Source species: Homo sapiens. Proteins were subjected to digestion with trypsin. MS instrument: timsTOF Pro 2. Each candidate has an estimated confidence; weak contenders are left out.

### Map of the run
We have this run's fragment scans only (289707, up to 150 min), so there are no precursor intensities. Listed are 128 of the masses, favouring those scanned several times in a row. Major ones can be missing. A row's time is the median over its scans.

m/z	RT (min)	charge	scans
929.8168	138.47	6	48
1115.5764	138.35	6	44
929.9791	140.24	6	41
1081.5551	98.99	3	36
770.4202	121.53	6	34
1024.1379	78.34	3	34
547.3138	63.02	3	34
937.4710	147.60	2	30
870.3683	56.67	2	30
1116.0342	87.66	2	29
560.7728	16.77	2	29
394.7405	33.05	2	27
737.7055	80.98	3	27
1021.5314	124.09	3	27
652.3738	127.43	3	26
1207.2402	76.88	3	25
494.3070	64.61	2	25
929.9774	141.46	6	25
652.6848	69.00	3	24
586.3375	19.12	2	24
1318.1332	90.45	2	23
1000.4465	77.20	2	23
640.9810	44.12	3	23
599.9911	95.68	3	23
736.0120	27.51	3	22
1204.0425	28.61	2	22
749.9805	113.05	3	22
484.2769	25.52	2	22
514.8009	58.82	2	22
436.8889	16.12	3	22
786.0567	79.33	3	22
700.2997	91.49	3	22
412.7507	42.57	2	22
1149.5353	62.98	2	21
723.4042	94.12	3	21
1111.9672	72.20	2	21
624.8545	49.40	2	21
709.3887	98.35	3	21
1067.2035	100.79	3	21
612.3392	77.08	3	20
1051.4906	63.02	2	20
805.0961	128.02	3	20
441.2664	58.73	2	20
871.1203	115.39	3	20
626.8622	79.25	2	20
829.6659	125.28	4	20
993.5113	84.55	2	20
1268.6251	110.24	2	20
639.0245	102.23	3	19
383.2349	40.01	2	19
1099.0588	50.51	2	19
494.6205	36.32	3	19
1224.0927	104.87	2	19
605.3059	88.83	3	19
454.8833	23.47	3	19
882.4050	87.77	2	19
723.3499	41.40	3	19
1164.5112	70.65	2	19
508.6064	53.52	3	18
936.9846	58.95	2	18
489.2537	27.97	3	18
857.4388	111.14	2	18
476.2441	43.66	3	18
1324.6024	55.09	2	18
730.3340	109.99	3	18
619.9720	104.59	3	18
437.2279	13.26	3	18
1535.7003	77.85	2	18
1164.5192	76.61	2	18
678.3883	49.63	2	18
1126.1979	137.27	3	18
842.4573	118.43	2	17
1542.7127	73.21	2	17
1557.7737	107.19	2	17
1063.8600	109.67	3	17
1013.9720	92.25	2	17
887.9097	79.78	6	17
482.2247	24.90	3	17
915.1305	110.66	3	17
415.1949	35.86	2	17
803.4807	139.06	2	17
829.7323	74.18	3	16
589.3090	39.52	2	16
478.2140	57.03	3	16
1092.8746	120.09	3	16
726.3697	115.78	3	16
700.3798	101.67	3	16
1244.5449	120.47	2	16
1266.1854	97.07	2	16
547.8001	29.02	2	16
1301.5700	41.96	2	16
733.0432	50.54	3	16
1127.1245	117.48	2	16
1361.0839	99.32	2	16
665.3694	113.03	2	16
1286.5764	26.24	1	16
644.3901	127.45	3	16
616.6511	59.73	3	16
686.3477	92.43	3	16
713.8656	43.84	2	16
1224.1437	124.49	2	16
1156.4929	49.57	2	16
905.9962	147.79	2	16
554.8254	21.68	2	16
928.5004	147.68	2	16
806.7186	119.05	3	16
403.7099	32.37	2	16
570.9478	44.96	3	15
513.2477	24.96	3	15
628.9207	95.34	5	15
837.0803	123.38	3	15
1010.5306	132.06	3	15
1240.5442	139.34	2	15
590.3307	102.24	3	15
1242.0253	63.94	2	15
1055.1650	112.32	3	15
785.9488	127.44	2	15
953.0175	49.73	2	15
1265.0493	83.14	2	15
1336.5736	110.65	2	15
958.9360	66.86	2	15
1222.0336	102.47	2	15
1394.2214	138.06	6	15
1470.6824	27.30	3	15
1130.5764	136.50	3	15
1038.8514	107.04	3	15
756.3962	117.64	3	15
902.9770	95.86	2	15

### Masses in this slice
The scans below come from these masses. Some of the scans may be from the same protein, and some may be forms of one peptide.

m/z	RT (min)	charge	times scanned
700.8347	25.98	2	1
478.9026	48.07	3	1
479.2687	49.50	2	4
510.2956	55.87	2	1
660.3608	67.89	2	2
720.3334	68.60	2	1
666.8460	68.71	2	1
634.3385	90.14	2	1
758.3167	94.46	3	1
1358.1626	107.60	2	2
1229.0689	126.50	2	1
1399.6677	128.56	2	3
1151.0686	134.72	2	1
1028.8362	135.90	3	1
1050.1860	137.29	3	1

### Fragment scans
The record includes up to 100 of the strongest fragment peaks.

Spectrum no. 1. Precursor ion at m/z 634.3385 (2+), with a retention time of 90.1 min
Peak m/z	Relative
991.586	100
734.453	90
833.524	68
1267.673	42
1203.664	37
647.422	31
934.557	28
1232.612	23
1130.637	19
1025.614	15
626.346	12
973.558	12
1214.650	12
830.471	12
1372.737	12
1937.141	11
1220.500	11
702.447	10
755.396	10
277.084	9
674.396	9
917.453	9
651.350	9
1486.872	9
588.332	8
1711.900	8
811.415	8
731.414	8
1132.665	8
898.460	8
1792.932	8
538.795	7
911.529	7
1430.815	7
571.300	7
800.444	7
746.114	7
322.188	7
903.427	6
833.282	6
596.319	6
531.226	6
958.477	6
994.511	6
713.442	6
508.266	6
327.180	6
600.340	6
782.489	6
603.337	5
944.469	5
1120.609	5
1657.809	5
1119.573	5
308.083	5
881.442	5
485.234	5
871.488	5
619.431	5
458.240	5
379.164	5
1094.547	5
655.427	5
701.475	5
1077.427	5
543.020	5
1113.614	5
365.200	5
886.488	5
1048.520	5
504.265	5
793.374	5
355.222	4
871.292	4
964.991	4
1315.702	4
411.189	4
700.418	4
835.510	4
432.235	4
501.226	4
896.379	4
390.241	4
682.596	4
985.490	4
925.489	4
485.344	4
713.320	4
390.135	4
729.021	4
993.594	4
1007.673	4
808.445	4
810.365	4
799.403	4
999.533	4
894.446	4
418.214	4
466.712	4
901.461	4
Peak identities: 991.586 y9 | 734.453 y6 | 833.524 y7 | 1267.673 parent | 647.422 y5 | 934.557 y8 | 277.084 b2 | 322.188 y2
Proposed sequence: M[+15.9949]EGTVSLLVFR
P(correct): 0.99
Protein: Partitioning defective 3 homolog (PARD3, Q8TEW0)

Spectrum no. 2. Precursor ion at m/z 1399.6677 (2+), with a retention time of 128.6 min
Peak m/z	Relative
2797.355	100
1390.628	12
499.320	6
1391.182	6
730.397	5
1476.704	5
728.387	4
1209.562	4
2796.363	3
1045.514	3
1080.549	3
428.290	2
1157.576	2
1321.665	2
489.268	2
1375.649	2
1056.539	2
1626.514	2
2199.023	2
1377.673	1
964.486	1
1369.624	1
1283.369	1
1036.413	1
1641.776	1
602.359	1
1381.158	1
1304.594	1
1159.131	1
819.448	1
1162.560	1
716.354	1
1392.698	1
Peak identities: 499.320 y5 | 1391.182 parent-NH3^2 | 1476.704 y15 | 728.387 y7 | 1209.562 b10 | 428.290 y4 | 1157.576 y12 | 489.268 b4 | 1375.649 y14 | 1056.539 y11 | 1641.776 b14 | 602.359 b5 | 1304.594 y13
Proposed sequence: IVEFLQ[+0.9840]SFDEITAM[+15.9949]TGDGVNDAPALK
P(correct): 0.70
Other possibilities: IVEFLQSFDEITAM[+15.9949]TGDGVNDAPALK isolated at M+1 (prob. 0.15)
Protein: Sarcoplasmic/endoplasmic reticulum calcium ATPase 2 (ATP2A2, P16615)

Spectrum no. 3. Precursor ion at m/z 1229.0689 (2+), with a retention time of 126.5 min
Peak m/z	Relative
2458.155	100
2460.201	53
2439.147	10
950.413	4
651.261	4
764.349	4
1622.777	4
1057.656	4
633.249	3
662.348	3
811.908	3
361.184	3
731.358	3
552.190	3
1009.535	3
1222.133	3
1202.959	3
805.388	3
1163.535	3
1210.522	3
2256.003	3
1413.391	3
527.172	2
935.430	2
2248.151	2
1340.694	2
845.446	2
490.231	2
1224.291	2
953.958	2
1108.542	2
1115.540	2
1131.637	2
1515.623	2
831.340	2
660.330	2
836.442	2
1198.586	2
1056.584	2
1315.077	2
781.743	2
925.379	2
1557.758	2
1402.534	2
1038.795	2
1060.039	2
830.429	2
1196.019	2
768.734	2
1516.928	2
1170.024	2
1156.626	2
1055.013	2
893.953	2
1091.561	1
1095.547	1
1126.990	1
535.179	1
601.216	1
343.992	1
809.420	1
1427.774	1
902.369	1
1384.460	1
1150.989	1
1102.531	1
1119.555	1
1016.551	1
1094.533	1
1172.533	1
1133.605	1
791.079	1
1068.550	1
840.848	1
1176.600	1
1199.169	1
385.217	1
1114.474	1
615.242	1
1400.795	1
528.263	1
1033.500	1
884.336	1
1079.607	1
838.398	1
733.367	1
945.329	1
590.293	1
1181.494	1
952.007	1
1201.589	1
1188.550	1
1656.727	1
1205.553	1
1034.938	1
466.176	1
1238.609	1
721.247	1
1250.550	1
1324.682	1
Peak identities: 950.413 b9 | 651.261 b6 | 764.349 b7 | 1622.777 y15 | 633.249 b6-H2O | 361.184 y3 | 731.358 y7 | 552.190 b5 | 490.231 y4 | 660.330 y6 | 830.429 y8 | 1170.024 y22-NH3^2 | 838.398 y16-H2O^2
Proposed sequence: TASEM[+31.9898]VLADDNFSTIVAAVEEGR
P(correct): 0.40
Protein: Sarcoplasmic/endoplasmic reticulum calcium ATPase 2 (ATP2A2, P16615) (or a close relative), if the peptide is right

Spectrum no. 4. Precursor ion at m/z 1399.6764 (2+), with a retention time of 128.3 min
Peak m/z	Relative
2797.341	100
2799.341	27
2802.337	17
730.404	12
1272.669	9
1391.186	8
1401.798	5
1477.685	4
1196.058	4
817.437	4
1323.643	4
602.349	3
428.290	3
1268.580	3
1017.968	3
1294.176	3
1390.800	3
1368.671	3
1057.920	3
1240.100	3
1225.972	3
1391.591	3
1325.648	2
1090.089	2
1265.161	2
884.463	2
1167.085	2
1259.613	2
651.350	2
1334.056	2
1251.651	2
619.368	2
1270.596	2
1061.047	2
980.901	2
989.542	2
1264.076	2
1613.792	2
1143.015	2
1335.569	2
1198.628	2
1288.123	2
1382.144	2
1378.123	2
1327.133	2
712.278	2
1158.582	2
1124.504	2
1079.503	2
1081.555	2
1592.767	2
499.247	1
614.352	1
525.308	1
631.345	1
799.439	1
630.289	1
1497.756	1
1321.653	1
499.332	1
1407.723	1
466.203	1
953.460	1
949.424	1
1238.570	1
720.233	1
Peak identities: 730.404 b6 | 1391.186 parent-NH3^2 | 1477.685 y15 | 817.437 b7 | 602.349 b5 | 428.290 y4 | 1158.582 y12 | 614.352 y6 | 799.439 b7-H2O | 1321.653 b11 | 499.332 y5
Proposed sequence: IVEFLQSFDEITAM[+15.9949]TGDGVN[+0.9840]DAPALK
P(correct): 0.80
Protein: Sarcoplasmic/endoplasmic reticulum calcium ATPase 2 (ATP2A2, P16615), if the peptide is right

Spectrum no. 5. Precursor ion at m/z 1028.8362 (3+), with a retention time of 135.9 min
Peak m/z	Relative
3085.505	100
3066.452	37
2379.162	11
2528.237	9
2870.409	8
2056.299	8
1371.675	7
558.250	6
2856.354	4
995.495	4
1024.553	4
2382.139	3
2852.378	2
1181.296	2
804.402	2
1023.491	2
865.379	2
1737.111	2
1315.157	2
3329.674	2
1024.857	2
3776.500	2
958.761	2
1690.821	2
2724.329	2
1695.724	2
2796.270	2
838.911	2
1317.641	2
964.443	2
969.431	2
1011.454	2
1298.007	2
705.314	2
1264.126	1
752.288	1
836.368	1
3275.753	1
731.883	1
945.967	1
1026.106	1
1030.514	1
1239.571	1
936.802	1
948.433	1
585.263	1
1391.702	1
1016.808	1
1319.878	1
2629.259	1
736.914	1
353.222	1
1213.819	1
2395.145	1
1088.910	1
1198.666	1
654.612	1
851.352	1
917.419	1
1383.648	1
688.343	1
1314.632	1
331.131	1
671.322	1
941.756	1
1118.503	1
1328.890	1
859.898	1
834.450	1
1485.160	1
Peak identities: 2870.409 y25 | 1371.675 y24^2 | 558.250 b5 | 2852.378 y25-H2O | 2724.329 y24-H2O | 705.314 b6 | 1264.126 y22^2 | 851.352 b7-NH3 | 1314.632 y23^2
Proposed sequence: DVQNTFYDIVAELGAM[+15.9949]EHAQAVDYIKK
P(correct): 0.60
Protein: NADPH--cytochrome P450 reductase (POR, P16435), if the peptide is right

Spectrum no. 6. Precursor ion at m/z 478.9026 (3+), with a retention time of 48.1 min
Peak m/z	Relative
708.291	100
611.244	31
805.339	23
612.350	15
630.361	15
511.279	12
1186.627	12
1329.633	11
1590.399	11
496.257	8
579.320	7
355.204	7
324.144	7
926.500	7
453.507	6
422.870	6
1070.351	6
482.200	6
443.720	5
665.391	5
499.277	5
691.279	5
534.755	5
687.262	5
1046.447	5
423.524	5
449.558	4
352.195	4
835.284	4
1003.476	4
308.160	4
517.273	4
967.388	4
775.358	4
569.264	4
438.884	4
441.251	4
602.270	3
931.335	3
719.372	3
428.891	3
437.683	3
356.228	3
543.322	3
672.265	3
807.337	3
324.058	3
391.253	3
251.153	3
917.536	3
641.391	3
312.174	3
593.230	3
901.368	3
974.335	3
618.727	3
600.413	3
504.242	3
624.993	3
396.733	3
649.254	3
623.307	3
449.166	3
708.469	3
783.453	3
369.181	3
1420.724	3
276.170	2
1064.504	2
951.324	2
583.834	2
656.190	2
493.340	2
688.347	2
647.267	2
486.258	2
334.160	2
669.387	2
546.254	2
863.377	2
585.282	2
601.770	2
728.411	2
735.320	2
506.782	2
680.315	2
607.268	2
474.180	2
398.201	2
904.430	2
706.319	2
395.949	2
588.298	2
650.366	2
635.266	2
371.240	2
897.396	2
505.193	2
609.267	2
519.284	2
Peak identities: 708.291 y6 | 611.244 y5 | 805.339 y7 | 612.350 b6-H2O | 630.361 b6 | 355.204 b7-H2O^2 | 482.200 y4 | 691.279 y6-NH3 | 1046.447 y10 | 437.683 y8-H2O^2 | 543.322 b5 | 593.230 y5-H2O | 276.170 b2 | 371.240 b3-H2O
Proposed sequence: FKIPGSPPESM[+31.9898]GR
P(correct): 0.85
Protein: Rab GDP dissociation inhibitor beta (GDI2, P50395)

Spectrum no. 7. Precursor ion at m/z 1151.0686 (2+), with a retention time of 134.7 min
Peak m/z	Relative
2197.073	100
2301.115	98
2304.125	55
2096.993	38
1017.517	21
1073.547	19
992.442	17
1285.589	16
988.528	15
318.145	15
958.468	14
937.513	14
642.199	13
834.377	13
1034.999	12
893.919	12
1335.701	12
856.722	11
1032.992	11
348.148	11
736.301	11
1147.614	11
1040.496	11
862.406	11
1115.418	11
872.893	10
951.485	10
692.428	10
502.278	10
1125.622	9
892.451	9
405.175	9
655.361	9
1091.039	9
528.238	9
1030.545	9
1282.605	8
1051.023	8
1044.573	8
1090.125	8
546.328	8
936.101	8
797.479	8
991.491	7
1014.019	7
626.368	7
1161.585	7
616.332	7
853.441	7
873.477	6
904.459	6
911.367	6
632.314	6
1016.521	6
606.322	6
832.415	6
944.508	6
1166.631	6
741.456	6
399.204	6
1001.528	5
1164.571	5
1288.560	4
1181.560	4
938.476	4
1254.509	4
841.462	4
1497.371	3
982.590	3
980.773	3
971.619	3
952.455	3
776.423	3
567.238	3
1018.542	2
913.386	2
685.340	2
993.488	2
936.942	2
Peak identities: 2096.993 b19 | 1073.547 b10 | 992.442 b18^2 | 1285.589 y12 | 988.528 a9 | 1034.999 y19-H2O^2 | 1040.496 b19-NH3^2 | 1016.521 b9 | 832.415 b7 | 685.340 b6
Proposed sequence: VDKNDIFAIGSLM[+15.9949]DDYLGLVS
P(correct): 0.90
Protein: DNA-directed RNA polymerase II subunit RPB7 (POLR2G, P62487)

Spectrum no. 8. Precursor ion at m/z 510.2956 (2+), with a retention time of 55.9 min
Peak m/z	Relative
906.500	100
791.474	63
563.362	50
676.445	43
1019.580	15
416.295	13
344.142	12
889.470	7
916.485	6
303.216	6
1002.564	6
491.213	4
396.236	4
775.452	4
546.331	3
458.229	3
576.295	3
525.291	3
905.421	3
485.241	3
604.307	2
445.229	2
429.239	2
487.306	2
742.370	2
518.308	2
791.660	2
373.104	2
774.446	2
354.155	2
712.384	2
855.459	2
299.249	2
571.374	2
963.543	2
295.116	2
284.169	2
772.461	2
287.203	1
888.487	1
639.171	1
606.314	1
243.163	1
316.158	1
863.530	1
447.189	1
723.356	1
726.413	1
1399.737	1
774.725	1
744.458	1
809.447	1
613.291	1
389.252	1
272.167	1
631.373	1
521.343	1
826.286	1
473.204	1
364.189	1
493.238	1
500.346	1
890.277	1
Peak identities: 906.500 y7 | 791.474 y6 | 563.362 y4 | 676.445 y5 | 1019.580 parent | 416.295 y3 | 344.142 b3 | 889.470 y7-NH3 | 303.216 y2 | 491.213 internal DDLF | 396.236 y6^2 | 546.331 y4-NH3 | 774.446 y6-NH3 | 888.487 y7-H2O | 389.252 internal FLK
Proposed sequence: LDDLFLKR
P(correct): 0.99
Protein: Leucine-rich PPR motif-containing protein, mitochondrial (LRPPRC, P42704)

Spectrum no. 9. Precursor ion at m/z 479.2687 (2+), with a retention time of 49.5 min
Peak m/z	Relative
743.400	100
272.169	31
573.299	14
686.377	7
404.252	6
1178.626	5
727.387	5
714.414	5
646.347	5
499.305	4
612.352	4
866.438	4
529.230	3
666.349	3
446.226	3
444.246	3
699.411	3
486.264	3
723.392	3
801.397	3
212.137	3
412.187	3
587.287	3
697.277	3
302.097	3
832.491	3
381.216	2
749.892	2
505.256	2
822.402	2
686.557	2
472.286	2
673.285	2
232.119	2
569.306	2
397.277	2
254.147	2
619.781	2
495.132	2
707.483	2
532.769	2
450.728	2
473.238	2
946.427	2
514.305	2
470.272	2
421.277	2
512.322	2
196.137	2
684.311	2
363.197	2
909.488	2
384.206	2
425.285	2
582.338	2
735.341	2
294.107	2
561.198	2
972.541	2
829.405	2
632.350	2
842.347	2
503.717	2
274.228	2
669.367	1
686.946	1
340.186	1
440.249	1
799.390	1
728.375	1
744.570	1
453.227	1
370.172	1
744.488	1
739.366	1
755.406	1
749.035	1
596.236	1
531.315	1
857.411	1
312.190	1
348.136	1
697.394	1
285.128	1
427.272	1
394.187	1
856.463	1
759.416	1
Peak identities: 743.400 y7 | 272.169 y2 | 573.299 y5 | 686.377 b7 | 486.264 y4 | 472.286 b5 | 254.147 b3-H2O | 470.272 parent-H2O^2 | 363.197 y7-H2O^2 | 669.367 y6-NH3 | 370.172 y3-NH3
Proposed sequence: TIGISVDPR
P(correct): 0.90
Protein: Large ribosomal subunit protein eL13 (RPL13, P26373)

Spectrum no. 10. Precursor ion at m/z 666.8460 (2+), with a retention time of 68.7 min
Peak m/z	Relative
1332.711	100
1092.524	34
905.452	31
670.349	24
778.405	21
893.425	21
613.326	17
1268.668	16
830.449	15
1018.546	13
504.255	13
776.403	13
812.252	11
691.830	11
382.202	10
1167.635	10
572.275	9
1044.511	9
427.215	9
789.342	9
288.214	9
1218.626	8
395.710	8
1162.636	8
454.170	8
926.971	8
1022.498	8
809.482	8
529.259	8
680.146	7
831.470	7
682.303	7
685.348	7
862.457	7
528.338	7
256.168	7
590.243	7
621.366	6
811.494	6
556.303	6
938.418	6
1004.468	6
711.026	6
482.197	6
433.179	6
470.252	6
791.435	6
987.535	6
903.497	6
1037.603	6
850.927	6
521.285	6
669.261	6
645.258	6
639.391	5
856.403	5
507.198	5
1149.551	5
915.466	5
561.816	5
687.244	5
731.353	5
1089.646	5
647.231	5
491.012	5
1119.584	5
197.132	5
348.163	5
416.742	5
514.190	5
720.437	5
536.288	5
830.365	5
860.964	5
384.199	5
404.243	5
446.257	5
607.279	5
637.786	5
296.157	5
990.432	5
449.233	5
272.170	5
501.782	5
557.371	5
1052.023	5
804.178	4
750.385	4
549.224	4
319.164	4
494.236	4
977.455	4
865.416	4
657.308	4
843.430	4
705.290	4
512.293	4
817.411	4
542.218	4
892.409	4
Peak identities: none
Proposed sequence: no reliable match

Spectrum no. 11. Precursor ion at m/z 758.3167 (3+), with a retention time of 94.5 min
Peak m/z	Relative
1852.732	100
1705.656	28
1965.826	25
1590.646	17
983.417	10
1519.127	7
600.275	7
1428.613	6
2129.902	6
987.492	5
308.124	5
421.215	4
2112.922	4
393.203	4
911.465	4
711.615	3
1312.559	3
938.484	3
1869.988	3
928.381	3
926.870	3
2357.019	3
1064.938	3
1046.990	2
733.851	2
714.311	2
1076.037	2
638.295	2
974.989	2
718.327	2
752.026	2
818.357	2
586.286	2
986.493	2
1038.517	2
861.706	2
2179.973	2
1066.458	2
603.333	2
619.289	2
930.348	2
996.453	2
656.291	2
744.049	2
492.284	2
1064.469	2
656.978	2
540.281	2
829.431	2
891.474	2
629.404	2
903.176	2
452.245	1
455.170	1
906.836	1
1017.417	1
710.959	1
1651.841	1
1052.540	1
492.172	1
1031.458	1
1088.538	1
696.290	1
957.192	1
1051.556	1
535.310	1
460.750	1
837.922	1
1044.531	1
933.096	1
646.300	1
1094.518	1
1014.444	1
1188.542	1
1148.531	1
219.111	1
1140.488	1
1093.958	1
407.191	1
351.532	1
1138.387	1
Peak identities: 1852.732 y13 | 1705.656 y12 | 1965.826 y14 | 1590.646 y11 | 983.417 y14^2 | 600.275 y4 | 308.124 b3 | 421.215 b4 | 1312.559 y9 | 926.870 y13^2 | 1064.938 y15^2 | 714.311 y10^2
Proposed sequence: SGYIFDYDYYRDDFYDR
P(correct): 0.99
Protein: RNA-binding protein Raly (RALY, Q9UKM9)

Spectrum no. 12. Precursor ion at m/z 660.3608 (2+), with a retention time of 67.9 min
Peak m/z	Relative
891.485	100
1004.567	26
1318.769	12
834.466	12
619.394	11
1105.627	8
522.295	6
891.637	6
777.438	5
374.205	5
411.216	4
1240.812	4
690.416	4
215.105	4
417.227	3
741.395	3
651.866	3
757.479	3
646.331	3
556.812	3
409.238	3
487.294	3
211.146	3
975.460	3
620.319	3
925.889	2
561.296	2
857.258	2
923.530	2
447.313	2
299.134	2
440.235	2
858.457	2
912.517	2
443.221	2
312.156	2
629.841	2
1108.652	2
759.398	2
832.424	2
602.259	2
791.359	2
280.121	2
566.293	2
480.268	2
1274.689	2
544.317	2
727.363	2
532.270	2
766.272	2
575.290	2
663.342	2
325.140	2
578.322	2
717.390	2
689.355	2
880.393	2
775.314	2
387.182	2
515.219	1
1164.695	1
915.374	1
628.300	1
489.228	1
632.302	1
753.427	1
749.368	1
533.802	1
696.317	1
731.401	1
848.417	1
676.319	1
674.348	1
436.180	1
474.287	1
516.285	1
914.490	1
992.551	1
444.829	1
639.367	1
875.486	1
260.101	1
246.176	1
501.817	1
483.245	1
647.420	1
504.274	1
Peak identities: 891.485 y9 | 1004.567 y10 | 834.466 y8 | 1105.627 y11 | 777.438 y7 | 374.205 internal PIY | 411.216 b4-H2O | 690.416 y6 | 215.105 b2 | 409.238 y3 | 544.317 y11-H2O^2 | 246.176 y2
Proposed sequence: DVTIGGSAPIYVK
P(correct): 0.99
Protein: Partitioning defective 3 homolog (PARD3, Q8TEW0)

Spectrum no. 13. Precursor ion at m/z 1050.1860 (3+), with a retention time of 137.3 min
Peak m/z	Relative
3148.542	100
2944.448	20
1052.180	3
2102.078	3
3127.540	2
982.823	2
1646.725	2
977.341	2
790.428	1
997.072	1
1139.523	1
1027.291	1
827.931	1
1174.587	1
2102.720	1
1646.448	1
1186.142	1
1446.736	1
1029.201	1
Peak identities: 2944.448 y25 | 790.428 y6 | 1446.736 y12
Proposed sequence: GFPTDATLDDIKEWLEDKGQVLNIQM[+15.9949]R
P(correct): 0.60
Protein: Lupus La protein (SSB, P05455), if the peptide is right

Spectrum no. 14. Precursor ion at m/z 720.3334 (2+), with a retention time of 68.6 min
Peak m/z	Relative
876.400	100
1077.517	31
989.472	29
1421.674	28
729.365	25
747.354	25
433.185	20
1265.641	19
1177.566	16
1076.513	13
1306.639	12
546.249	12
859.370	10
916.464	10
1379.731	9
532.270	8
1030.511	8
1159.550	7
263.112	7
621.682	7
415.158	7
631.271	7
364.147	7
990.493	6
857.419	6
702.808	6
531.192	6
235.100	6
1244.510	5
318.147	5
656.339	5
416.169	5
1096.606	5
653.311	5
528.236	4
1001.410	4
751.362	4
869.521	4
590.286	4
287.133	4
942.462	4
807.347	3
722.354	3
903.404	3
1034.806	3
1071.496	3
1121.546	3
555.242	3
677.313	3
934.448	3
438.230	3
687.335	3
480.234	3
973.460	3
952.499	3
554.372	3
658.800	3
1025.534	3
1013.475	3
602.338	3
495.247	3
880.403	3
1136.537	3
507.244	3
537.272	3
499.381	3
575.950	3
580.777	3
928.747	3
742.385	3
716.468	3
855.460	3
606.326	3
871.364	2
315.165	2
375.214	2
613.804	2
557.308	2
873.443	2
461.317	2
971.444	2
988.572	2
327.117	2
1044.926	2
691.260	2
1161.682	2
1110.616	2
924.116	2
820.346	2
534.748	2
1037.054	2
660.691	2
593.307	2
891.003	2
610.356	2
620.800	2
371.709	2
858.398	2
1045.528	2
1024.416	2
Peak identities: 876.400 y7 | 989.472 y8 | 747.354 y6 | 1177.566 y10 | 1076.513 y9 | 1306.639 y11-H2O | 546.249 b5-H2O | 859.370 y7-NH3 | 532.270 y4 | 1159.550 y10-H2O | 364.147 b3 | 416.169 y3-NH3 | 287.133 y2-NH3 | 807.347 b7 | 495.247 y8^2 | 580.777 y10-NH3^2 | 315.165 internal NTV | 858.398 y7-H2O
Proposed sequence: DFTSLENTVEER
P(correct): 0.99
Protein: Cytoskeleton-associated protein 4 (CKAP4, Q07065)

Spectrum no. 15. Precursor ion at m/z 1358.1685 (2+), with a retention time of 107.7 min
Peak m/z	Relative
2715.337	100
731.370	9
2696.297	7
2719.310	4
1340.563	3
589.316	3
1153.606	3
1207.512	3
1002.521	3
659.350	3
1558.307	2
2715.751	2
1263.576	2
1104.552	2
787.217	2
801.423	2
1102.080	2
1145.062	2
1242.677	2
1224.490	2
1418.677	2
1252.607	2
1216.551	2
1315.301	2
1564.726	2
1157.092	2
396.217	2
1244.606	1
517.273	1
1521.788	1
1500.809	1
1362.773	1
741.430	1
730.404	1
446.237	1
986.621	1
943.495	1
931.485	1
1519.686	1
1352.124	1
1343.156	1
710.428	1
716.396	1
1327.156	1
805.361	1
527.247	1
Peak identities: 2715.337 parent | 1002.521 b10 | 659.350 y7 | 801.423 y9 | 1418.677 b14 | 517.273 y5 | 446.237 y4 | 943.495 y11 | 931.485 b9
Proposed sequence: VLNTSSLESATDEAGSPLAAAAAAAAAER
P(correct): 0.90
Protein: Neurobeachin-like protein 2 (NBEAL2, Q6ZNJ1)

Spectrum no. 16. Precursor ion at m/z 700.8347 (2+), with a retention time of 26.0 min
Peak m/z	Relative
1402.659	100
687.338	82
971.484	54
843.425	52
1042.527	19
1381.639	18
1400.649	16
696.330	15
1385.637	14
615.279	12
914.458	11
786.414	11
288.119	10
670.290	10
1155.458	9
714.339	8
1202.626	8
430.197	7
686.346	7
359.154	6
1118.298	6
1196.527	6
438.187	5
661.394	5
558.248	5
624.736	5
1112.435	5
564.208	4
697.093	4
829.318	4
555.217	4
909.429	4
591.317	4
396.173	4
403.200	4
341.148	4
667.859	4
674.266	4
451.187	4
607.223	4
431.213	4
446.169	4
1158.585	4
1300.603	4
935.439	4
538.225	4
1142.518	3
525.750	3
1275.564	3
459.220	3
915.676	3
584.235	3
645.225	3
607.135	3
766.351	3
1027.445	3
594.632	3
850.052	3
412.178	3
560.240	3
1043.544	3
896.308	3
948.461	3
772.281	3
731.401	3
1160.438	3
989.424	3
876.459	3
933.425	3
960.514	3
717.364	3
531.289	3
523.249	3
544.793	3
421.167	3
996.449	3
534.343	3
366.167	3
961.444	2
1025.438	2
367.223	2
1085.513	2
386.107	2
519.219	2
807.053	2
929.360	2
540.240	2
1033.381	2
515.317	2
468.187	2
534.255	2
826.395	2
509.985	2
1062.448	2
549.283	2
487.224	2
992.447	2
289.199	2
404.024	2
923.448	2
Peak identities: 687.338 y7 | 971.484 y11 | 843.425 y9 | 1042.527 y12 | 696.330 b9-H2O | 615.279 b8 | 914.458 y10 | 786.414 y8 | 288.119 b3 | 714.339 b9 | 430.197 b5 | 686.346 a9 | 359.154 b4 | 558.248 b7 | 341.148 b4-H2O | 459.220 a6 | 412.178 b5-H2O | 540.240 b7-H2O | 826.395 y9-NH3 | 487.224 b6
Proposed sequence: GETAAGAGVPGEATGR
P(correct): 0.90
Protein: Forkhead box protein E1 (FOXE1, O00358)

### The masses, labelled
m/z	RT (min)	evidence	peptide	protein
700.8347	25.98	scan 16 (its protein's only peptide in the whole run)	GETAAGAGVPGEATGR	FOXE1 (rests on one peptide)
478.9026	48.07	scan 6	FKIPGSPPESM[+31.9898]GR	GDI2
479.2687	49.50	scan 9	TIGISVDPR	RPL13
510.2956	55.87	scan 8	LDDLFLKR	LRPPRC
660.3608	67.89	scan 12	DVTIGGSAPIYVK	PARD3
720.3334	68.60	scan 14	DFTSLENTVEER	CKAP4
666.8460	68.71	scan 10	unlabelled	-
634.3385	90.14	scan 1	M[+15.9949]EGTVSLLVFR	PARD3
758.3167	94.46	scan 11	SGYIFDYDYYRDDFYDR	RALY
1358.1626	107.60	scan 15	VLNTSSLESATDEAGSPLAAAAAAAAAER	NBEAL2
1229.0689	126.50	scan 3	TASEM[+31.9898]VLADDNFSTIVAAVEEGR (only a guess)	ATP2A2 (or a close relative), if the peptide is right
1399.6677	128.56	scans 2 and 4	IVEFLQSFDEITAM[+15.9949]TGDGVN[+0.9840]DAPALK (uncertain)	ATP2A2, if the peptide is right
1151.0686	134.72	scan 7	VDKNDIFAIGSLM[+15.9949]DDYLGLVS	POLR2G
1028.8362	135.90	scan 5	DVQNTFYDIVAELGAM[+15.9949]EHAQAVDYIKK (uncertain)	POR, if the peptide is right
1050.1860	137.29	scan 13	GFPTDATLDDIKEWLEDKGQVLNIQM[+15.9949]R (uncertain)	SSB, if the peptide is right

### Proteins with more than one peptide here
- Scans 1 and 12: 2 peptides of Partitioning defective 3 homolog (PARD3, Q8TEW0). These scans cover residues 479-491 and 536-546 of its 1356 residues.